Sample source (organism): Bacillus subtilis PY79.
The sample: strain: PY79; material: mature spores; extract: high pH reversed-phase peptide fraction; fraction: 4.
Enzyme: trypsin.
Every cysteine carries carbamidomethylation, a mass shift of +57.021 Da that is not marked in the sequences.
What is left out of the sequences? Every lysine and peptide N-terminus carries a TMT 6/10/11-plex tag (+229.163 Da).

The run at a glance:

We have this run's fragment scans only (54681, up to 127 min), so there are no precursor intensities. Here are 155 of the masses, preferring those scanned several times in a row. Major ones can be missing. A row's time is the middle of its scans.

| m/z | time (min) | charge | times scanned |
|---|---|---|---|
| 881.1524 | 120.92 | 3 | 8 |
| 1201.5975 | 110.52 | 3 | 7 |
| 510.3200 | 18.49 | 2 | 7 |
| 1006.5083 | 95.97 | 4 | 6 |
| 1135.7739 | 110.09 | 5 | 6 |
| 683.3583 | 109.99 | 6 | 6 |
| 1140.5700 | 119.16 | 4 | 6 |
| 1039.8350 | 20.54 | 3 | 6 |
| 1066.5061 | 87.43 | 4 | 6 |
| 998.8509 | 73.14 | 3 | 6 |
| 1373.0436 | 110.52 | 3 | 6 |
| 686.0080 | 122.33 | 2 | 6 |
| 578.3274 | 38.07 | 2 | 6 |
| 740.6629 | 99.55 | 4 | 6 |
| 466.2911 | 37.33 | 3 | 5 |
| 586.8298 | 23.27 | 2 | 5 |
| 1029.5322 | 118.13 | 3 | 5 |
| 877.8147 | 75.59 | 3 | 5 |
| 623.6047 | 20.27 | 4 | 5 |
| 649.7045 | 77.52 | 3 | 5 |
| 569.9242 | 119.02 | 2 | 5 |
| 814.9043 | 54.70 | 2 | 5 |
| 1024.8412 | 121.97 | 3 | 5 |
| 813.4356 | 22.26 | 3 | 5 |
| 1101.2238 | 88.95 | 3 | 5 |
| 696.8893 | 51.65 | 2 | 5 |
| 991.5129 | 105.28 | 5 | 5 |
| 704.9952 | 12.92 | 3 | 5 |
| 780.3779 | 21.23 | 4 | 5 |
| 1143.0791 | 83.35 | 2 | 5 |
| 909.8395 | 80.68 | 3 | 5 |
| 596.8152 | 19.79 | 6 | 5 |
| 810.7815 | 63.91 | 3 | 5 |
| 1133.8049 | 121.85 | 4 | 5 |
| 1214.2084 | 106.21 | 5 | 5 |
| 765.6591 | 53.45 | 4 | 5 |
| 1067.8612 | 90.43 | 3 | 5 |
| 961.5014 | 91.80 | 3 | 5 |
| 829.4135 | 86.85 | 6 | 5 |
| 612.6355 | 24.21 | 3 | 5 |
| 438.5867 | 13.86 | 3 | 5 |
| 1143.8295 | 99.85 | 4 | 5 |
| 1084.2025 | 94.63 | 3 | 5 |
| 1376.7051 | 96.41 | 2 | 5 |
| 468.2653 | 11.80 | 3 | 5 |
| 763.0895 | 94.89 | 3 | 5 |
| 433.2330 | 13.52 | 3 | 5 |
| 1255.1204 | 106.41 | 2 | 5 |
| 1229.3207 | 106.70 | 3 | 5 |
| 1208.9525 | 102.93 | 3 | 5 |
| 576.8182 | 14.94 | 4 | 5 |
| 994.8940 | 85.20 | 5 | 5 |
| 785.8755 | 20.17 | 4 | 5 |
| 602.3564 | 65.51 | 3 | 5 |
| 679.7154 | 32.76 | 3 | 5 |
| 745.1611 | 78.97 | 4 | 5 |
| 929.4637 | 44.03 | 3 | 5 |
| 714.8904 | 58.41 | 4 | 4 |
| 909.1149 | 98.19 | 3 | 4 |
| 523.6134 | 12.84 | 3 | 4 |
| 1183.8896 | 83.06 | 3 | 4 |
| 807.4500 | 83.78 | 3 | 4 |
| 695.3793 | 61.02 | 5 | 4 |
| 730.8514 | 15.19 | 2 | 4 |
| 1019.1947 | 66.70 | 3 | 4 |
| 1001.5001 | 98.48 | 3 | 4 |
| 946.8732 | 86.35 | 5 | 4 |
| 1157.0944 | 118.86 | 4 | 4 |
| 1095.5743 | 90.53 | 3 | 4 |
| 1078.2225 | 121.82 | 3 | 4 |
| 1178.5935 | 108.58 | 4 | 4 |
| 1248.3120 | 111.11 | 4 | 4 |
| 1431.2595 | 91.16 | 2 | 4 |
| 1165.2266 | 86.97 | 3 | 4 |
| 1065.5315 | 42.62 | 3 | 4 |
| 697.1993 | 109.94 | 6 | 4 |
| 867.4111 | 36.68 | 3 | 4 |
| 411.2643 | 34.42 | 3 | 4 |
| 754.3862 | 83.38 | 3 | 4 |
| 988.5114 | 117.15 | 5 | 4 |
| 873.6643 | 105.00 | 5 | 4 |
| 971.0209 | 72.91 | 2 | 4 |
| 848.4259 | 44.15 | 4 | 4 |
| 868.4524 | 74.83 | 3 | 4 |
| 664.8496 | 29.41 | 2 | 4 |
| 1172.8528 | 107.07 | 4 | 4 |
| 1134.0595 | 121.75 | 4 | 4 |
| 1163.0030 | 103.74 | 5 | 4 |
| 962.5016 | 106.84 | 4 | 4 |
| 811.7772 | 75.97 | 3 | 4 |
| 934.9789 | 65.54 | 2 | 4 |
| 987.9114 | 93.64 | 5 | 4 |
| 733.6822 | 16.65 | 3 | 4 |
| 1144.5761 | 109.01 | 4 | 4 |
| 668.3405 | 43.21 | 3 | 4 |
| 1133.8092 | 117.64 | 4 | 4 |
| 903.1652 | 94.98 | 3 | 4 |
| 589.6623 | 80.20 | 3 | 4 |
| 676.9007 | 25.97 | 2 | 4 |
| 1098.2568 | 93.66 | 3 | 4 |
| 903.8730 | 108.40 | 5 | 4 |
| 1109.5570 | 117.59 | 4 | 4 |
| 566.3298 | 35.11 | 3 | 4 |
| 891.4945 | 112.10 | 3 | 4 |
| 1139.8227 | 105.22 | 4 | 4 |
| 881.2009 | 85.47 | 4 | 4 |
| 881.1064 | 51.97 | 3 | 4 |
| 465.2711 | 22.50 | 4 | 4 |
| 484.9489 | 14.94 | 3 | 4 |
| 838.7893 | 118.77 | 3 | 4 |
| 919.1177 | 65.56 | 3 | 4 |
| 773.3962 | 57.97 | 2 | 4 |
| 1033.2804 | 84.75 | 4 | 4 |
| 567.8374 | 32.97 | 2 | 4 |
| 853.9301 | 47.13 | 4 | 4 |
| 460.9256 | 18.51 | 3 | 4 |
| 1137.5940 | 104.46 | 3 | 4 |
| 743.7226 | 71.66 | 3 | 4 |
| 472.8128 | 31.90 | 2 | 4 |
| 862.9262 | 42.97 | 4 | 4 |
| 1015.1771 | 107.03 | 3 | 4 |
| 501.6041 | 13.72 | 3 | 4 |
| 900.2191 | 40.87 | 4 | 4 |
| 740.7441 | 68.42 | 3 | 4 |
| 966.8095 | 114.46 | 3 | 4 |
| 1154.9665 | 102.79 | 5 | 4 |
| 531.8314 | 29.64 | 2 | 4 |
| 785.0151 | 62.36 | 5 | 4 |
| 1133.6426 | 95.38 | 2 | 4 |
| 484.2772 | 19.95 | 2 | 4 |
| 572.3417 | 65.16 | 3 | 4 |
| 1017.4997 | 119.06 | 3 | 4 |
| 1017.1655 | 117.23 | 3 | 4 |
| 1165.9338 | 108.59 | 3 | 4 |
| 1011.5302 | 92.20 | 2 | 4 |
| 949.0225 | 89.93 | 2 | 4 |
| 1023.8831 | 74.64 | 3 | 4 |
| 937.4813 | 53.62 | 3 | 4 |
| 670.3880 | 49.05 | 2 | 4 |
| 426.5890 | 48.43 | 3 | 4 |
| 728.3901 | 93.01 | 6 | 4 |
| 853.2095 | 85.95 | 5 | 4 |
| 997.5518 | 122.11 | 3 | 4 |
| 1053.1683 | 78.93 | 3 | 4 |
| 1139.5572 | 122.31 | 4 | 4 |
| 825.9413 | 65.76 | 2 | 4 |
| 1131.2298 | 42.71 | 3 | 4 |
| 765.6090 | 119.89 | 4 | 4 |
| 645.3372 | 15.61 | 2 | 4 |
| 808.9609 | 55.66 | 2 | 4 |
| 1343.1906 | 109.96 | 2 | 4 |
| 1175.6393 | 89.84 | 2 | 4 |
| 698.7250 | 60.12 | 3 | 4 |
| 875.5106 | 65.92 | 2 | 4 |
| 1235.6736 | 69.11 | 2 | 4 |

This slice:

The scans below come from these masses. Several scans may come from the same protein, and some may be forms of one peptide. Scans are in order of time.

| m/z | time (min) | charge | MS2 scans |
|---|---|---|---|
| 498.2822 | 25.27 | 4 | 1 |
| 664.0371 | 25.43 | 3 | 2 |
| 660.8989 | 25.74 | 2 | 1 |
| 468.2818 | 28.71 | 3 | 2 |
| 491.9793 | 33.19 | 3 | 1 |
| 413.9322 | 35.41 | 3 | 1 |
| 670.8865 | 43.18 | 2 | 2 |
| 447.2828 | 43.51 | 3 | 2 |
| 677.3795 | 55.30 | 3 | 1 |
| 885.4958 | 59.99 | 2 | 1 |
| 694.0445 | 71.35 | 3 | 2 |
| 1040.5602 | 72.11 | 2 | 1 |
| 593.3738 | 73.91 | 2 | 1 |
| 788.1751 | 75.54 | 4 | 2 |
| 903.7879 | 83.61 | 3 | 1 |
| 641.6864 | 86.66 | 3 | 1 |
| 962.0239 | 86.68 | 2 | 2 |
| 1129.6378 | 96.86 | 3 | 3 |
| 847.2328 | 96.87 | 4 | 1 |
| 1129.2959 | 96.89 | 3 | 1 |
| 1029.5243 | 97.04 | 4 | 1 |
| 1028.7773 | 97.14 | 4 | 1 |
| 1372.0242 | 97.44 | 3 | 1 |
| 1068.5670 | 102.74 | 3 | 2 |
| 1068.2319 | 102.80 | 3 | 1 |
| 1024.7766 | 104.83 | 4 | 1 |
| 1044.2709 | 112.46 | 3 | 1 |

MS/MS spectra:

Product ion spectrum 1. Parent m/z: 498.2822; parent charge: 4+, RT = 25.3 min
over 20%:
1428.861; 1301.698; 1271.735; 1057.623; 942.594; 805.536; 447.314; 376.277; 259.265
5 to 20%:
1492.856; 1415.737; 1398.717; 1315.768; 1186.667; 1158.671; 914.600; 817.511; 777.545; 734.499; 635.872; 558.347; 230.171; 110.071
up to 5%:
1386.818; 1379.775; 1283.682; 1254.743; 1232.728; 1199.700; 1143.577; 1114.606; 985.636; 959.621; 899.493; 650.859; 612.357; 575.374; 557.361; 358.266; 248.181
Ranking:
- FKAHDENN[Deamidated]QAK [low]
- FKAHDENNQAK picked at isotope +1 [very low]
From: Small ribosomal subunit protein uS17 (rpsQ, P12874)
Labelled peaks (best match):
mz,ion
1057.623,b5
805.536,b3
376.277,y1
447.314,y2
942.594,b4
1415.737,b8
914.600,a4
1186.667,b6
230.171,whole tag
777.545,a3
558.347,y3-NH3
1398.717,b8-NH3
1158.671,a6
110.071,immonium H
734.499,b2
575.374,y3
1283.682,b7-NH3
358.266,y1-H2O
650.859,b7^2
557.361,y3-H2O

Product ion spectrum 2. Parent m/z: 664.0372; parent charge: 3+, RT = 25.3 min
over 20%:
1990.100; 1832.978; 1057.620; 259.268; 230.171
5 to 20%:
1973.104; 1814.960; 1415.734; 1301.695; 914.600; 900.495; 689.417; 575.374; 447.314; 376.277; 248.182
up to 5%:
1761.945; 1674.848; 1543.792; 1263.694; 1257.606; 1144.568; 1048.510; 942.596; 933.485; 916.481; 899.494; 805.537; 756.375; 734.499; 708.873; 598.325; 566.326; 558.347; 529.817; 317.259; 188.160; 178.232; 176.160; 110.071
Ranking:
- FKAHDEN[Deamidated]NQAK [very high]
From: Small ribosomal subunit protein uS17 (rpsQ, P12874)
Labelled peaks:
mz,ion
1990.100,p
1057.620,b5
230.171,whole tag
376.277,y1
1301.695,b7
447.314,y2
575.374,y3
914.600,a4
1415.734,b8
689.417,y4
734.499,b2
1543.792,b9
933.485,y6
1048.510,y7
942.596,b4
805.537,b3
110.071,immonium H
558.347,y3-NH3

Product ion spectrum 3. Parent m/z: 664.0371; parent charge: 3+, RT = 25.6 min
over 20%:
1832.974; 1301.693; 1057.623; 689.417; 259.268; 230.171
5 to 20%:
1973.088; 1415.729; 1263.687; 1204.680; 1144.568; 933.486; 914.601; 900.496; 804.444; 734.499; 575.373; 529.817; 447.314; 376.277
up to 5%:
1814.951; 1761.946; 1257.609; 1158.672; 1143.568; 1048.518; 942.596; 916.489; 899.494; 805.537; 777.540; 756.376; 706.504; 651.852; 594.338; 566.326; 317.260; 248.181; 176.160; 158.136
The same precursor as scan 2 and at about the same time. Shared peaks include that scan's b7, b8, y1, y2, y3, y4, y6 and y7.
Ranking:
- FKAHDEN[Deamidated]NQAK [very high]
From: Small ribosomal subunit protein uS17 (rpsQ, P12874)
Labelled peaks:
mz,ion
1057.623,b5
1301.693,b7
230.171,whole tag
689.417,y4
376.277,y1
447.314,y2
914.601,a4
804.444,y5
734.499,b2
1415.729,b8
933.486,y6
575.373,y3
942.596,b4
805.537,b3
1048.518,y7
777.540,a3
706.504,a2

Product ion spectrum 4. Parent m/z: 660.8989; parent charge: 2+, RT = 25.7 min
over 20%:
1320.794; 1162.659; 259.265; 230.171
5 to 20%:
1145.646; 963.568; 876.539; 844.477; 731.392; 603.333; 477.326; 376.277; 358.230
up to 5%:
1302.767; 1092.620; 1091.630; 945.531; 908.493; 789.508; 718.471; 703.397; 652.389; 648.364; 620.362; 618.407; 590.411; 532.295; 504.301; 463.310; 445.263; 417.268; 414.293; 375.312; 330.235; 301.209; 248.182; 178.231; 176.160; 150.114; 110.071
Ranking:
- QSSAQITK [very high]
From: Probable chaperone CsaA (csaA, P37584)
Labelled peaks:
mz,ion
1320.794,p
230.171,whole tag
731.392,b5
376.277,y1
963.568,y7
477.326,y2
358.230,b1
844.477,b6
603.333,b4
876.539,y6
330.235,a1
532.295,b3
590.411,y3
445.263,b2
945.531,b7
718.471,y4
703.397,a5
789.508,y5
652.389,p-NH3^2
417.268,a2
504.301,a3

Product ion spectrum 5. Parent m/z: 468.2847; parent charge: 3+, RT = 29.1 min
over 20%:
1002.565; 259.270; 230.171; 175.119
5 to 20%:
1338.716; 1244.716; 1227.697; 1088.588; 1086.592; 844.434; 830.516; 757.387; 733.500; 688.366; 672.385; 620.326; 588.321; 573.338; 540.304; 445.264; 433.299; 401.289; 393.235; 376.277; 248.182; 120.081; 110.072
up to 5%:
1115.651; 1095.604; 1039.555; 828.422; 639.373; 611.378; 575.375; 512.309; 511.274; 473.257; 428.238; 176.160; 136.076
Ranking:
- GAKDGDIIR [very high]
From: GTPase Obg (obg, P20964)
Labelled peaks:
mz,ion
1002.565,b6
230.171,whole tag
175.119,y1
573.338,y5
830.516,b4
401.289,y3
688.366,y6
1115.651,b7

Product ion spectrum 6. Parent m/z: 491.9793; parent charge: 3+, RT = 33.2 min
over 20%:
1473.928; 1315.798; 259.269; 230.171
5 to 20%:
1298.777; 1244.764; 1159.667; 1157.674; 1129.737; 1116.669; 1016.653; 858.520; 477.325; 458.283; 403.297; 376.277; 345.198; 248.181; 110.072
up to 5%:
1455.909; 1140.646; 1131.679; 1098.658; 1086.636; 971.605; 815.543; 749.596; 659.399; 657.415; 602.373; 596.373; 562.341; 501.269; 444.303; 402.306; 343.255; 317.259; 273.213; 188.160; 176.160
Ranking:
- LDKPGEK [high]
From: Putative rRNA methyltransferase YqxC (yqxC, P19672)
Labelled peaks:
mz,ion
1473.928,p
230.171,whole tag
1016.653,y5
376.277,y1
458.283,b2
659.399,y4
1131.679,y6
815.543,b3
562.341,y3
1098.658,b6
343.255,b1

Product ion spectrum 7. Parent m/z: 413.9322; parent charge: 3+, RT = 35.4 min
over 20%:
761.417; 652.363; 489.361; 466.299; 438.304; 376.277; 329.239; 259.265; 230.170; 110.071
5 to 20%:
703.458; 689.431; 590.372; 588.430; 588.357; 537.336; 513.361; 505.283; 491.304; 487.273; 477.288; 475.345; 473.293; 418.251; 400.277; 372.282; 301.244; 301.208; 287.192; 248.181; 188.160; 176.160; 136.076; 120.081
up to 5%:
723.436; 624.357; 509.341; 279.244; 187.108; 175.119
Ranking:
- VHADVLK [very high]
From: Putative rRNA methyltransferase YqxC (yqxC, P19672)
Labelled peaks:
mz,ion
466.299,b2
652.363,b4
376.277,y1
230.170,whole tag
438.304,a2
329.239,b1
489.361,y2
110.071,immonium H
301.244,a1
537.336,b3
588.430,y3
703.458,y4
509.341,a3

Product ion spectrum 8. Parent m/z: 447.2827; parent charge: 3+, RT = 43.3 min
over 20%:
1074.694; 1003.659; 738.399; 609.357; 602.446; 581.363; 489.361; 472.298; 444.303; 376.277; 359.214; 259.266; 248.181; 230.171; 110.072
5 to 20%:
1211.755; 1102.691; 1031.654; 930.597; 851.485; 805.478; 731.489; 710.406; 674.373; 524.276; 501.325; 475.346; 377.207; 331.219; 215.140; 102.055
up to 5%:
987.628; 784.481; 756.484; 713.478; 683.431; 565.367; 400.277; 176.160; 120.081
Ranking:
- EIHELIK [very high]
From: Biotin carboxyl carrier protein of acetyl-CoA carboxylase (accB, P49786)
Labelled peaks:
mz,ion
472.298,b2
110.072,immonium H
376.277,y1
609.357,b3
581.363,a3
359.214,b1
489.361,y2
738.399,b4
230.171,whole tag
602.446,y3
444.303,a2
731.489,y4
710.406,a4
331.219,a1
102.055,immonium E
851.485,b5
713.478,y4-H2O

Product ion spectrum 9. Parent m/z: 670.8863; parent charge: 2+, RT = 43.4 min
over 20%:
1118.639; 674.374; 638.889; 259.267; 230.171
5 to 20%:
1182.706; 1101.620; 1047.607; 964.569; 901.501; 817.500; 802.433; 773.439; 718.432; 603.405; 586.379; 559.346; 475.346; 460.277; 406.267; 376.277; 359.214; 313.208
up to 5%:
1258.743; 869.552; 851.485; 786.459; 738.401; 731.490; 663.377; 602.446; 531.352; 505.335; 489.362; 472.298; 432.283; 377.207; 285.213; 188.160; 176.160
Ranking:
- M[Oxidation]FVDQVK [very high]
From: GTPase Obg (obg, P20964)
Labelled peaks:
mz,ion
638.889,p-CH4SO^2
674.374,b4-CH4SO
230.171,whole tag
376.277,y1
603.405,y3
802.433,b5-CH4SO
964.569,y6
718.432,y4
901.501,b6-CH4SO
460.277,b2-CH4SO
817.500,y5
475.346,y2
586.379,y3-NH3
559.346,b3-CH4SO
377.207,b1

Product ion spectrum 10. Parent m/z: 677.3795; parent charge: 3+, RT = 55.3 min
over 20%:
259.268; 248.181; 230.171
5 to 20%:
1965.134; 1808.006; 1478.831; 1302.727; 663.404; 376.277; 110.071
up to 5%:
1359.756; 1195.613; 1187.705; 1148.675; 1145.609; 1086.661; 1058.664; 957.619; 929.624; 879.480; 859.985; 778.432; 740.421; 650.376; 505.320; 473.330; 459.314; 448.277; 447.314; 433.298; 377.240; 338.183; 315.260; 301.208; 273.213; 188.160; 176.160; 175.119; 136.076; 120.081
Ranking: no reliable match

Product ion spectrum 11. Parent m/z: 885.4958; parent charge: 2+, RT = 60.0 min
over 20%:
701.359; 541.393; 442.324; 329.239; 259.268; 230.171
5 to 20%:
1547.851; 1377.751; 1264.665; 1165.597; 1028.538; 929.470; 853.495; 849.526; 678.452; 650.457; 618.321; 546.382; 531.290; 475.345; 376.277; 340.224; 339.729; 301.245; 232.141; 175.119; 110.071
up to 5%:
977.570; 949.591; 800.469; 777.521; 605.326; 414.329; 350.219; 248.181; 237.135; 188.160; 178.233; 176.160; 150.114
Ranking:
- VIVHVIDM[Oxidation]SGLEGR [very high]
From: GTPase Obg (obg, P20964)
Labelled peaks:
mz,ion
230.171,whole tag
329.239,b1
442.324,b2
701.359,y7-CH4SO
541.393,b3
678.452,b4
301.245,a1
1165.597,y11-CH4SO
1264.665,y12-CH4SO
929.470,y9-CH4SO
1028.538,y10-CH4SO
232.141,y2
853.495,p-CH4SO^2
1377.751,y13-CH4SO
110.071,immonium H
175.119,y1
531.290,y5
650.457,a4
618.321,y6
777.521,b5
414.329,a2
350.219,int IVH

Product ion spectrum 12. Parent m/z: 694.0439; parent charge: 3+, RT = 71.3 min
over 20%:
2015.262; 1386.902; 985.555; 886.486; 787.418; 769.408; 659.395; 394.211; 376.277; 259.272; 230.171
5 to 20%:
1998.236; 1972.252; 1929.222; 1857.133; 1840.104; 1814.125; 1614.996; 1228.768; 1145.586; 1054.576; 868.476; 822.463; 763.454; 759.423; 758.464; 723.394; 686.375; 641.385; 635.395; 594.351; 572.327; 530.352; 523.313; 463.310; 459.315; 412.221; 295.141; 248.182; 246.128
Ranking:
- VNENTVVCIVEAM[Oxidation]K [very high]
From: Biotin carboxyl carrier protein of acetyl-CoA carboxylase (accB, P49786)
Labelled peaks:
mz,ion
787.418,b5
769.408,b5-H2O
886.486,b6
230.171,whole tag
376.277,y1
985.555,b7
659.395,y4-CH4SO
530.352,y3-CH4SO
686.375,b4
758.464,y5-CH4SO
868.476,b6-H2O
459.315,y2-CH4SO
1145.586,b8
594.351,y3
723.394,y4
822.463,y5
572.327,b3
523.313,y2
759.423,a5

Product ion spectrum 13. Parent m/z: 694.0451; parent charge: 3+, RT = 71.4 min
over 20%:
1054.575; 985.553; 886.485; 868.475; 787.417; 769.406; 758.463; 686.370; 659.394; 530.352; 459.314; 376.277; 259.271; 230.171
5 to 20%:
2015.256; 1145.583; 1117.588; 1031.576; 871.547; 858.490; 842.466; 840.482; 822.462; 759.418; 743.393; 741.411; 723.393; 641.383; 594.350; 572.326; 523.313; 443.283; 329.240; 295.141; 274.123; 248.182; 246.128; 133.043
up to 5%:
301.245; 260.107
The same precursor as scan 12 and at about the same time. Recurring here: scan 12's b6, b7, b8, y1, y2, y3, y4 and y5.
Ranking:
- VNENTVVCIVEAM[Oxidation]K [very high]
From: Biotin carboxyl carrier protein of acetyl-CoA carboxylase (accB, P49786)
Labelled peaks:
mz,ion
787.417,b5
886.485,b6
769.406,b5-H2O
985.553,b7
659.394,y4-CH4SO
376.277,y1
530.352,y3-CH4SO
230.171,whole tag
686.370,b4
459.314,y2-CH4SO
758.463,y5-CH4SO
868.475,b6-H2O
1145.583,b8
594.350,y3
723.393,y4
523.313,y2
822.462,y5
572.326,b3
246.128,int CI-CO
759.418,a5
858.490,a6
133.043,immonium C(cam)
1031.576,y7-CH4SO
871.547,y6-CH4SO
443.283,b2
329.240,b1
274.123,int CI
1117.588,a8
260.107,int VC
301.245,a1

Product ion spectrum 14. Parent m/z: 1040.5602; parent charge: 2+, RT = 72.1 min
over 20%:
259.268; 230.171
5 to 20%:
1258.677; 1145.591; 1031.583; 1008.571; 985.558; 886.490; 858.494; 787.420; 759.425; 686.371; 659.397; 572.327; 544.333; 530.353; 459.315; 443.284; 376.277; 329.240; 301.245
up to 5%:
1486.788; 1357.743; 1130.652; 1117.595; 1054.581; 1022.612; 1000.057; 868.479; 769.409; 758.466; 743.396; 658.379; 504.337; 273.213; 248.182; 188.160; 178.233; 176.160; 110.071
The same neutral mass as scan 12, at another charge. Recurring here: scan 12's b3, b4, b5, b6, b7, b8 and y1.
Ranking:
- VNENTVVCIVEAM[Oxidation]K [very high]
From: Biotin carboxyl carrier protein of acetyl-CoA carboxylase (accB, P49786)
Labelled peaks:
mz,ion
230.171,whole tag
787.420,b5
886.490,b6
985.558,b7
376.277,y1
1145.591,b8
301.245,a1
530.353,y3-CH4SO
686.371,b4
1008.571,p-CH4SO^2
329.240,b1
459.315,y2-CH4SO
1031.583,y7-CH4SO
659.397,y4-CH4SO
443.284,b2
572.327,b3
759.425,a5
544.333,a3
858.494,a6
1258.677,b9
758.466,y5-CH4SO
1130.652,y8-CH4SO
1117.595,a8
1357.743,b10
769.409,b5-H2O
658.379,a4
868.479,b6-H2O
1486.788,b11

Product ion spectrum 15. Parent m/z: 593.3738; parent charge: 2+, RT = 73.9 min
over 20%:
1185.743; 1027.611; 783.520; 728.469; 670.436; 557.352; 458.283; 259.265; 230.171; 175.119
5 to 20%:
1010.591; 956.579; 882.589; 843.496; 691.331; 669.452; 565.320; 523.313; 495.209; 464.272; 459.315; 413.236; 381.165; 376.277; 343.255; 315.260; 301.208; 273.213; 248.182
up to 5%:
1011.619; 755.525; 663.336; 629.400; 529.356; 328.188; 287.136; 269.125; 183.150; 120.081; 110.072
Ranking:
- LDVLLVER [very high]
From: Putative rRNA methyltransferase YqxC (yqxC, P19672)
Labelled peaks:
mz,ion
1185.743,p
670.436,b4
783.520,b5
230.171,whole tag
728.469,y6
175.119,y1
557.352,b3
458.283,b2
843.496,y7
882.589,b6
343.255,b1
315.260,a1
328.188,int DVL
629.400,y5
529.356,a3
287.136,y2-NH3
755.525,a5

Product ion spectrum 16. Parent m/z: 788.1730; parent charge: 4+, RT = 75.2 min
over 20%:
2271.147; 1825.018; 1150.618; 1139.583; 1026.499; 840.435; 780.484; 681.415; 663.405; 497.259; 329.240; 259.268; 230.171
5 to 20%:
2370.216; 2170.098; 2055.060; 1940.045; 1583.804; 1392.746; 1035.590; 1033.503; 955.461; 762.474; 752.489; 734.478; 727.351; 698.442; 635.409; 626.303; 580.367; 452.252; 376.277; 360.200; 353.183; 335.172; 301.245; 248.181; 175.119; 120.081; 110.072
Ranking:
- VPPGTVVTDDDTKQVIADLTEHGQR [very high]
From: GTPase Obg (obg, P20964)
Labelled peaks:
mz,ion
681.415,b5
230.171,whole tag
329.240,b1
663.405,b5-H2O
780.484,b6
840.435,y7
1026.499,y9
2271.147,y18
497.259,y4
1139.583,y10
1825.018,y14
301.245,a1
2170.098,y17
580.367,b4
2055.060,y16
727.351,y6
955.461,y8
2370.216,y19
353.183,int PPGT
110.072,immonium H
175.119,y1
1940.045,y15
762.474,b6-H2O
452.252,int PPGTV
752.489,a6
360.200,y3
626.303,y5

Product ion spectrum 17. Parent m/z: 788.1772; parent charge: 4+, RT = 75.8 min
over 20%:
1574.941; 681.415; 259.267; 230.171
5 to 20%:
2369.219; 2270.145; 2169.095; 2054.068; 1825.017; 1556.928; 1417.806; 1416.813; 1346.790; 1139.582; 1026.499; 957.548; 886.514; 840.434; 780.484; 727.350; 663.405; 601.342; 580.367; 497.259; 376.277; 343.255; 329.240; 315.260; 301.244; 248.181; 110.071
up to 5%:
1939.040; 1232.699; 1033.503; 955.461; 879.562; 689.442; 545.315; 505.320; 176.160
Same precursor as scan 16. Shared peaks include scan 16's b6, y4, y6, y7, y8, y9, y10 and y14.
Ranking:
- VPPGTVVTDDDTKQVIADLTEHGQR [very high]
From: GTPase Obg (obg, P20964)
Labelled peaks:
mz,ion
230.171,whole tag
681.415,b5
329.240,b1
663.405,b5-H2O
780.484,b6
1026.499,y9
840.434,y7
1139.582,y10
497.259,y4
1825.017,y14
301.244,a1
110.071,immonium H
580.367,b4
727.350,y6
955.461,y8

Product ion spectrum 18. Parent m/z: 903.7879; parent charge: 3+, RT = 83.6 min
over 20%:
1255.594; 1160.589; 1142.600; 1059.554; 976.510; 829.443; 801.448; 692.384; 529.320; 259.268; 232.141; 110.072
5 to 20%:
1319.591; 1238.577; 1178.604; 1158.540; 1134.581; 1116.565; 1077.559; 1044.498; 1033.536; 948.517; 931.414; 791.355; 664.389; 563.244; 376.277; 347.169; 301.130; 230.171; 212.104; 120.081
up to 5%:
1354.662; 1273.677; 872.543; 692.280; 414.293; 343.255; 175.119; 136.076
Ranking:
- IADYHFTTLVPNLGM[Oxidation]VETDDGR [very high]
From: GTPase Obg (obg, P20964)
Labelled peaks:
mz,ion
829.443,b5
692.384,b4
529.320,b3
1255.594,y12-CH4SO
110.072,immonium H
976.510,b6
801.448,a5
1160.589,b8-H2O
1059.554,b7-H2O
232.141,y2
1077.559,b7
230.171,whole tag
931.414,y9-CH4SO
347.169,y3
120.081,immonium F
212.104,int PN
948.517,a6
1178.604,b8
664.389,a4
563.244,y5
1044.498,y10-CH4SO
791.355,y7
301.130,int YH
1319.591,y12
1158.540,y11-CH4SO
1273.677,b9-H2O
343.255,b1
136.076,immonium Y
1354.662,y13-CH4SO
414.293,b2
175.119,y1
692.280,y6

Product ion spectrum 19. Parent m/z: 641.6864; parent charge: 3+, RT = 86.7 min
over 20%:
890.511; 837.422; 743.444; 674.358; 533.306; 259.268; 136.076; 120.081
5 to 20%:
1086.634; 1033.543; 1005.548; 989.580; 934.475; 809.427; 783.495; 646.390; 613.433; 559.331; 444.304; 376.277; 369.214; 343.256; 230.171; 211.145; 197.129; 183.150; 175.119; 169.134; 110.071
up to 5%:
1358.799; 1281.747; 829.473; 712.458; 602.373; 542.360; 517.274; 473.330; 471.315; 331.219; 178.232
Ranking:
- LTDDYPVFPISAVTR [very high]
From: GTPase Obg (obg, P20964)
Labelled peaks:
mz,ion
674.358,b4
837.422,b5
743.444,y7
890.511,y8
533.306,y5
120.081,immonium F
136.076,immonium Y
230.171,whole tag
1033.543,b7
646.390,y6
183.150,int PI-CO
809.427,a5
934.475,b6
444.304,b2
559.331,b3
989.580,y9
169.134,int PV-CO
1005.548,a7
175.119,y1
343.256,b1
369.214,int PISA
1086.634,y10
197.129,int PV
211.145,int PI

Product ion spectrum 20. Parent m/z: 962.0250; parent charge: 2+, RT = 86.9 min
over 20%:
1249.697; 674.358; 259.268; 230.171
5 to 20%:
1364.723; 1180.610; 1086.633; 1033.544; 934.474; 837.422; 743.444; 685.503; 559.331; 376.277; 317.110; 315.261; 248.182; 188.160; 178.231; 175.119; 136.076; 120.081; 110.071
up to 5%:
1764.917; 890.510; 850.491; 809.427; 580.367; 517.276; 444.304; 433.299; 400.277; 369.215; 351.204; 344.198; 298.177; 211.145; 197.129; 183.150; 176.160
Same neutral mass as scan 19, at another charge and at about the same time. The peaks in common include scan 19's b4, b5, b6, b7, y1, y7, y8 and y10.
Ranking:
- LTDDYPVFPISAVTR [very high]
From: GTPase Obg (obg, P20964)
Labelled peaks:
mz,ion
230.171,whole tag
674.358,b4
1249.697,y11
1086.633,y10
837.422,b5
559.331,b3
1033.544,b7
315.261,a1
1364.723,y12
743.444,y7
175.119,y1
136.076,immonium Y
120.081,immonium F
1180.610,b8
934.474,b6
183.150,int PI-CO
369.215,int PISA
890.510,y8
197.129,int PV
444.304,b2
809.427,a5
298.177,int PIS
211.145,int PI
344.198,int PVF

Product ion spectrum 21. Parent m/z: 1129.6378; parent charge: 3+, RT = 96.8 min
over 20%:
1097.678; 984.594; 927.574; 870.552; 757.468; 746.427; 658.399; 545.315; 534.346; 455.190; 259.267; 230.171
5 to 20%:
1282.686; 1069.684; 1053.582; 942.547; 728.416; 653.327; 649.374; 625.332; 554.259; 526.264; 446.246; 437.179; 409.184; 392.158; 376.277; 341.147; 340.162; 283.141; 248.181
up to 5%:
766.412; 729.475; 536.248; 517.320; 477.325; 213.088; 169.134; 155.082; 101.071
Ranking:
- SEVLVLGGIPGQGDVVLLQPDQPVPN[Deamidated]GTK picked at isotope +1 [high]
From: Probable chaperone CsaA (csaA, P37584)
Labelled peaks:
mz,ion
984.594,b8
746.427,y5
1097.678,b9
757.468,b5
534.346,y3
658.399,b4
870.552,b6
455.190,int PGQGD
545.315,b3
927.574,b7
230.171,whole tag
942.547,y7
1069.684,a9
1282.686,y10
376.277,y1
341.147,int QPD
283.141,int PGQ
649.374,y4
446.246,b2
554.259,int PGQGDV
728.416,y5-H2O
1053.582,y8-NH3
340.162,int PGQG
213.088,int PD
101.071,immonium Q
517.320,a3
729.475,a5
155.082,int PG
477.325,y2

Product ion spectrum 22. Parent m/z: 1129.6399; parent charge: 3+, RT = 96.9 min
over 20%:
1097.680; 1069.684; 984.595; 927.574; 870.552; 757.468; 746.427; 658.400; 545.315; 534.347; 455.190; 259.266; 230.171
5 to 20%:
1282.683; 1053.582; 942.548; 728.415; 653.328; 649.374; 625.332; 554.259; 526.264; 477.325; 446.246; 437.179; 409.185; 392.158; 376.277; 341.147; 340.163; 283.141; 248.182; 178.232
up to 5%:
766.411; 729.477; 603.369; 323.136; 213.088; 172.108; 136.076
Ranking:
- SEVLVLGGIPGQGDVVLLQPDQPVPN[Deamidated]GTK picked at isotope +1 [high]
From: Probable chaperone CsaA (csaA, P37584)
Labelled peaks:
mz,ion
746.427,y5
984.595,b8
757.468,b5
534.347,y3
1097.680,b9
658.400,b4
455.190,int PGQGD
870.552,b6
927.574,b7
545.315,b3
230.171,whole tag
1069.684,a9
942.548,y7
341.147,int QPD
283.141,int PGQ
649.374,y4
376.277,y1
446.246,b2
1282.683,y10
728.415,y5-H2O
554.259,int PGQGDV
340.163,int PGQG
1053.582,y8-NH3
477.325,y2
213.088,int PD
729.477,a5

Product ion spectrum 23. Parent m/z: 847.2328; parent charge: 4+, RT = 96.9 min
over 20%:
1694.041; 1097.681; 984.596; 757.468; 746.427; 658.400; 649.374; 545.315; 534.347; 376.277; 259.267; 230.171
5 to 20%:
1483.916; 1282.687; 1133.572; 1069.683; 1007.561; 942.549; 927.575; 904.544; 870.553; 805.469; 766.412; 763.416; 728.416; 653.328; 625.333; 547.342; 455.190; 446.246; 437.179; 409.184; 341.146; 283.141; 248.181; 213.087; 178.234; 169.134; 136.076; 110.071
Ranking:
- SEVLVLGGIPGQGDVVLLQPDQPVPN[Deamidated]GTK [very high]
From: Probable chaperone CsaA (csaA, P37584)
Labelled peaks:
mz,ion
746.427,y5
984.596,b8
757.468,b5
658.400,b4
534.347,y3
1097.681,b9
376.277,y1
230.171,whole tag
649.374,y4
545.315,b3
870.553,b6
341.146,int QPD
455.190,int PGQGD
927.575,b7
728.416,y5-H2O
1069.683,a9
942.549,y7
283.141,int PGQ
446.246,b2
213.087,int PD
1282.687,y10

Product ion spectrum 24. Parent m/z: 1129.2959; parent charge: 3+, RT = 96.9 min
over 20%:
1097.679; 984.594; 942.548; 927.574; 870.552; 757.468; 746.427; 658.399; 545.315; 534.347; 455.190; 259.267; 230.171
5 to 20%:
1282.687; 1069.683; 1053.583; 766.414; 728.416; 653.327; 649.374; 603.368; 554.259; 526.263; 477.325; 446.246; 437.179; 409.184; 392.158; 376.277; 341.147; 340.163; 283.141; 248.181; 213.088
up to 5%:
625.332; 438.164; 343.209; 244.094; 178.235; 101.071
Same neutral mass as scan 23, at another charge and at about the same time. Recurring here: scan 23's b8, b9, y1, y3, y4, y5, y7 and y10.
Ranking:
- SEVLVLGGIPGQGDVVLLQPDQPVPN[Deamidated]GTK [high]
From: Probable chaperone CsaA (csaA, P37584)
Labelled peaks:
mz,ion
746.427,y5
984.594,b8
534.347,y3
757.468,b5
1097.679,b9
658.399,b4
455.190,int PGQGD
870.552,b6
545.315,b3
927.574,b7
230.171,whole tag
942.548,y7
1069.683,a9
341.147,int QPD
649.374,y4
376.277,y1
446.246,b2
1282.687,y10
283.141,int PGQ
554.259,int PGQGDV
728.416,y5-H2O
1053.583,y8-NH3
340.163,int PGQG
213.088,int PD
477.325,y2
101.071,immonium Q
244.094,int DQ

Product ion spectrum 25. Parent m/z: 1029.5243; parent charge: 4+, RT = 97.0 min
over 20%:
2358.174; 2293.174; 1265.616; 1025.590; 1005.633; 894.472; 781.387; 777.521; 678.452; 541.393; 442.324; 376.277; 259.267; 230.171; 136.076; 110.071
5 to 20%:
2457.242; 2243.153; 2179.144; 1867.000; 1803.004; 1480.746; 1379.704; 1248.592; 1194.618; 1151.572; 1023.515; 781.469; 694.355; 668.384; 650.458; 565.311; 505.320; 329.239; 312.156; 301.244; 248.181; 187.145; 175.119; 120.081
Ranking:
- VIVHVIDM[Oxidation]SGLEGRDPYDDYLTINQELSEYNLR picked at isotope +3 [high]
From: GTPase Obg (obg, P20964)
Labelled peaks:
mz,ion
678.452,b4
541.393,b3
2293.174,b19-CH4SO
230.171,whole tag
777.521,b5
442.324,b2
1005.633,b7
1265.616,y10
894.472,y7
781.387,y6
110.071,immonium H
136.076,immonium Y
329.239,b1
1023.515,y8
565.311,y4
1151.572,y9
1803.004,b15-CH4SO
175.119,y1
650.458,a4
1867.000,b15
301.244,a1
1248.592,y10-NH3
694.355,y5

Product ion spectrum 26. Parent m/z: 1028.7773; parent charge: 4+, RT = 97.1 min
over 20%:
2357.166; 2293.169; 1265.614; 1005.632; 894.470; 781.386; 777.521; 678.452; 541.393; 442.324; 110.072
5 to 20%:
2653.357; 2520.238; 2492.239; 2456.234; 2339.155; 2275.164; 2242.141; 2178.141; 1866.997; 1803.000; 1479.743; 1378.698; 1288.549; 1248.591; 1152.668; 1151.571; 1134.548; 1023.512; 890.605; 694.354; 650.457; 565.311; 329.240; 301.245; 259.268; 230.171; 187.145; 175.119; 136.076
Compared with scan 11, this peptide measures about 2342.10 Da heavier. Shared peaks include that scan's b1, b2, b3, b4, b5 and y1.
Ranking:
- VIVHVIDM[Oxidation]SGLEGRDPYDDYLTINQELSEYNLR [high]
From: GTPase Obg (obg, P20964)
Labelled peaks:
mz,ion
678.452,b4
541.393,b3
2357.166,b19
2293.169,b19-CH4SO
777.521,b5
1005.632,b7
442.324,b2
1265.614,y10
894.470,y7
781.386,y6
110.072,immonium H
1023.512,y8
136.076,immonium Y
329.240,b1
565.311,y4
1866.997,b15
1151.571,y9
2178.141,b18-CH4SO
230.171,whole tag
1803.000,b15-CH4SO
2242.141,b18
650.457,a4
890.605,b6
1248.591,y10-NH3
175.119,y1
2456.234,b20-CH4SO
1378.698,y11
2339.155,b19-H2O
1134.548,y9-NH3
694.354,y5
1479.743,y12
301.245,a1
2520.238,b20
1152.668,b8
2492.239,a20

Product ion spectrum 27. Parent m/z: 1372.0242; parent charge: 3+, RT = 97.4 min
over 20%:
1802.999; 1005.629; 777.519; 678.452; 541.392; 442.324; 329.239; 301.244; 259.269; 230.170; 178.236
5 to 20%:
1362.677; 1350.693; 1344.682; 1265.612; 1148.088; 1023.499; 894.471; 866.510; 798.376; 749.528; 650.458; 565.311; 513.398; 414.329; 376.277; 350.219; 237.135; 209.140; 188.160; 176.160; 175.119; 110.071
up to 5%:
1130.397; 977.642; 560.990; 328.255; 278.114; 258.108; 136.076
Ranking:
- VIVHVIDM[Oxidation]SGLEGRDPYDDYLTINQELSEYNLR picked at isotope +2 [high]
From: GTPase Obg (obg, P20964)
Labelled peaks:
mz,ion
442.324,b2
329.239,b1
541.392,b3
230.170,whole tag
678.452,b4
301.244,a1
777.519,b5
1802.999,b15-CH4SO
1005.629,b7
175.119,y1
565.311,y4
110.071,immonium H
237.135,int VH
414.329,a2
513.398,a3
650.458,a4
350.219,int IVH
894.471,y7
209.140,int VH-CO
1265.612,y10
749.528,a5
977.642,a7
278.114,int YN
136.076,immonium Y
258.108,int QE

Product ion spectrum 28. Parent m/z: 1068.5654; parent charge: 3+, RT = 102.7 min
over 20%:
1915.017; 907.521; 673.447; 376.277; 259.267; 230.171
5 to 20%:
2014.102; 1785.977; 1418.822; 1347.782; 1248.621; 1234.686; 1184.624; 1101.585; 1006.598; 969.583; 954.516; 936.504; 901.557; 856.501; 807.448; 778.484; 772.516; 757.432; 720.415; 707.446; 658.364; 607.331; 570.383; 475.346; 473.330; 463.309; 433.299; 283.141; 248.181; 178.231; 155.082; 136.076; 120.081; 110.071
Ranking:
- VYDLSFFM[Oxidation]PGQTIEAEEVEVPISK picked at isotope +1 [high]
From: Uncharacterized protein YqbN (yqbN, P45930)
Labelled peaks:
mz,ion
673.447,y4
230.171,whole tag
376.277,y1
1248.621,b8
1101.585,b7
954.516,b6
463.309,y2
120.081,immonium F
807.448,b5
607.331,b3
136.076,immonium Y
283.141,int PGQ
1184.624,b8-CH4SO
720.415,b4
772.516,y5
936.504,b6-H2O
901.557,y6

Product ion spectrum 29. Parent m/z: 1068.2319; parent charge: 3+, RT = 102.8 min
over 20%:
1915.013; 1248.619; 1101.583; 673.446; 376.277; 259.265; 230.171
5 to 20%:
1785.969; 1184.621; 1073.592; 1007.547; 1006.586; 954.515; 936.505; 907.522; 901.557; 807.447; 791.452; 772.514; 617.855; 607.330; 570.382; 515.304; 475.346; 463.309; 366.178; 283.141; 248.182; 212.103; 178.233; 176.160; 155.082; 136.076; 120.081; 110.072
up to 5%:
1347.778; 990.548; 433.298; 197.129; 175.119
Ranking:
- VYDLSFFM[Oxidation]PGQTIEAEEVEVPISK [high]
From: Uncharacterized protein YqbN (yqbN, P45930)
Labelled peaks:
mz,ion
673.446,y4
230.171,whole tag
376.277,y1
1101.583,b7
1248.619,b8
463.309,y2
954.515,b6
120.081,immonium F
807.447,b5
607.330,b3
283.141,int PGQ
136.076,immonium Y
1184.621,b8-CH4SO
901.557,y6
772.514,y5
1073.592,a7
936.505,b6-H2O

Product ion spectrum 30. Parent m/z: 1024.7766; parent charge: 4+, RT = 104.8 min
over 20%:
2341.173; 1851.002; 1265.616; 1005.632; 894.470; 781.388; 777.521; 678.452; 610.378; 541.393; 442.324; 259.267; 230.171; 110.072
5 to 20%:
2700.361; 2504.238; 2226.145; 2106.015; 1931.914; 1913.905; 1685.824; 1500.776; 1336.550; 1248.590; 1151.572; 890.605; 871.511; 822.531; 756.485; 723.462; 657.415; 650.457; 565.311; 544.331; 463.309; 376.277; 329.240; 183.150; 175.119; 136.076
Against scan 26, this peptide measures about 16.00 Da lighter. Shared peaks include that scan's b6, b7, y1, y4, y6, y7, y9 and y10. Shifted by that mass: scan 26's b15 to 1851.002, b18 to 2226.145, b19 to 2341.173, b20 to 2504.238.
Ranking:
- VIVHVIDMSGLEGRDPYDDYLTINQELSEYNLR [high]
From: GTPase Obg (obg, P20964)
Labelled peaks:
mz,ion
678.452,b4
2341.173,b19
541.393,b3
1005.632,b7
777.521,b5
1265.616,y10
894.470,y7
781.388,y6
442.324,b2
110.072,immonium H
1851.002,b15
230.171,whole tag
136.076,immonium Y
2226.145,b18
329.240,b1
565.311,y4
2504.238,b20
1151.572,y9
650.457,a4
175.119,y1
890.605,b6
2700.361,b22-H2O
1248.590,y10-NH3

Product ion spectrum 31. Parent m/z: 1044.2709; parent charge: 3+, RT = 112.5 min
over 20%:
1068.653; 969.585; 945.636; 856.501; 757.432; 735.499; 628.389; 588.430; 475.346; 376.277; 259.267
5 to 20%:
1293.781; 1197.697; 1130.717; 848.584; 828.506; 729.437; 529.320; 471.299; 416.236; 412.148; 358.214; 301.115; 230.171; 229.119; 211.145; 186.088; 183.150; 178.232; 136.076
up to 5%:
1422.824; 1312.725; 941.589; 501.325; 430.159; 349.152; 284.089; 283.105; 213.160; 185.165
Ranking:
- GEIVEVLVENGQLVEYGQPLFLVK [high]
From: Biotin carboxyl carrier protein of acetyl-CoA carboxylase (accB, P49786)
Labelled peaks:
mz,ion
856.501,b6
757.432,b5
969.585,b7
945.636,y6
376.277,y1
1068.653,b8
475.346,y2
628.389,b4
588.430,y3
735.499,y4
529.320,b3
230.171,whole tag
1197.697,b9
301.115,int ENG
416.236,b2
358.214,int PLF
1130.717,y8
211.145,int PL
183.150,int PL-CO
729.437,a5
828.506,a6
229.119,int VE
848.584,y5
1293.781,y9
136.076,immonium Y
471.299,int PLFL
186.088,int GQ
213.160,int IV
501.325,a3
283.105,int ENG-H2O
185.165,int IV-CO
1422.824,y10
349.152,int YGQ
941.589,a7

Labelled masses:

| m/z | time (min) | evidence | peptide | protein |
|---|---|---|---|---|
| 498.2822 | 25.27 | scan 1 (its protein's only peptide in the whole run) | FKAHDENN[Deamidated]QAK (modification uncertain) | rpsQ (rests on one peptide) |
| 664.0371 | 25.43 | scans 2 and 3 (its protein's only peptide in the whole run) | FKAHDEN[Deamidated]NQAK | rpsQ (rests on one peptide) |
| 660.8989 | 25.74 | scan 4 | QSSAQITK | csaA |
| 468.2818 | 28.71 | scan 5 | GAKDGDIIR | obg |
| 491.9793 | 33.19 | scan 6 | LDKPGEK | yqxC |
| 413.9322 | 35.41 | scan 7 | VHADVLK | yqxC |
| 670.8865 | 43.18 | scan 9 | M[Oxidation]FVDQVK | obg |
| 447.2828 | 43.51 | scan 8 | EIHELIK | accB |
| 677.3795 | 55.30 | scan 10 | not assigned | - |
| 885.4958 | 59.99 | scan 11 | VIVHVIDM[Oxidation]SGLEGR | obg |
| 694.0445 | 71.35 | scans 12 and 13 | VNENTVVCIVEAM[Oxidation]K | accB |
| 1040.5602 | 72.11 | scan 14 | VNENTVVCIVEAM[Oxidation]K | accB |
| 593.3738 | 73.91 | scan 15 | LDVLLVER | yqxC |
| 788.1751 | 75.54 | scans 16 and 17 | VPPGTVVTDDDTKQVIADLTEHGQR | obg |
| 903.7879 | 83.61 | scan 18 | IADYHFTTLVPNLGM[Oxidation]VETDDGR | obg |
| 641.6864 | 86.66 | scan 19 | LTDDYPVFPISAVTR | obg |
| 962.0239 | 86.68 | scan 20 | LTDDYPVFPISAVTR | obg |
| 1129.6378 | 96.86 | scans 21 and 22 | SEVLVLGGIPGQGDVVLLQPDQPVPN[Deamidated]GTK picked at isotope +1 | csaA |
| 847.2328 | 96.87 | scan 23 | SEVLVLGGIPGQGDVVLLQPDQPVPN[Deamidated]GTK | csaA |
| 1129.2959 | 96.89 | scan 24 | SEVLVLGGIPGQGDVVLLQPDQPVPN[Deamidated]GTK | csaA |
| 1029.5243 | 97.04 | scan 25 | VIVHVIDM[Oxidation]SGLEGRDPYDDYLTINQELSEYNLR picked at isotope +3 | obg |
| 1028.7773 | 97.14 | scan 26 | VIVHVIDM[Oxidation]SGLEGRDPYDDYLTINQELSEYNLR | obg |
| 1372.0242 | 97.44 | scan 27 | VIVHVIDM[Oxidation]SGLEGRDPYDDYLTINQELSEYNLR picked at isotope +2 | obg |
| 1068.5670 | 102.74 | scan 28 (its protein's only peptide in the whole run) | VYDLSFFM[Oxidation]PGQTIEAEEVEVPISK picked at isotope +1 | yqbN (rests on one peptide) |
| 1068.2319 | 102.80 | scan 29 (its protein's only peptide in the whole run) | VYDLSFFM[Oxidation]PGQTIEAEEVEVPISK | yqbN (rests on one peptide) |
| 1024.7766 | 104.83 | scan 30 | VIVHVIDMSGLEGRDPYDDYLTINQELSEYNLR | obg |
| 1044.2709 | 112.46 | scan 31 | GEIVEVLVENGQLVEYGQPLFLVK | accB |

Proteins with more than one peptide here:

- Scans 4, 21, 22, 23 and 24: 2 peptides of Probable chaperone CsaA (csaA, P37584). These scans cover residues 45-52 and 80-108 of its 110 residues.
- Scans 5, 9, 11, 16, 17, 18, 19, 20, 25, 26, 27 and 30: 7 peptides of GTPase Obg (obg, P20964). These scans cover residues 1-7, 89-113, 185-206, 239-271, 300-314 and 410-418 of its 428 residues.
- Scans 6, 7 and 15: 3 peptides of Putative rRNA methyltransferase YqxC (yqxC, P19672). These scans cover residues 8-15, 40-46 and 204-210 of its 281 residues.
- Scans 8, 12, 13, 14 and 31: 3 peptides of Biotin carboxyl carrier protein of acetyl-CoA carboxylase (accB, P49786). These scans cover residues 6-12, 110-123 and 134-157 of its 159 residues.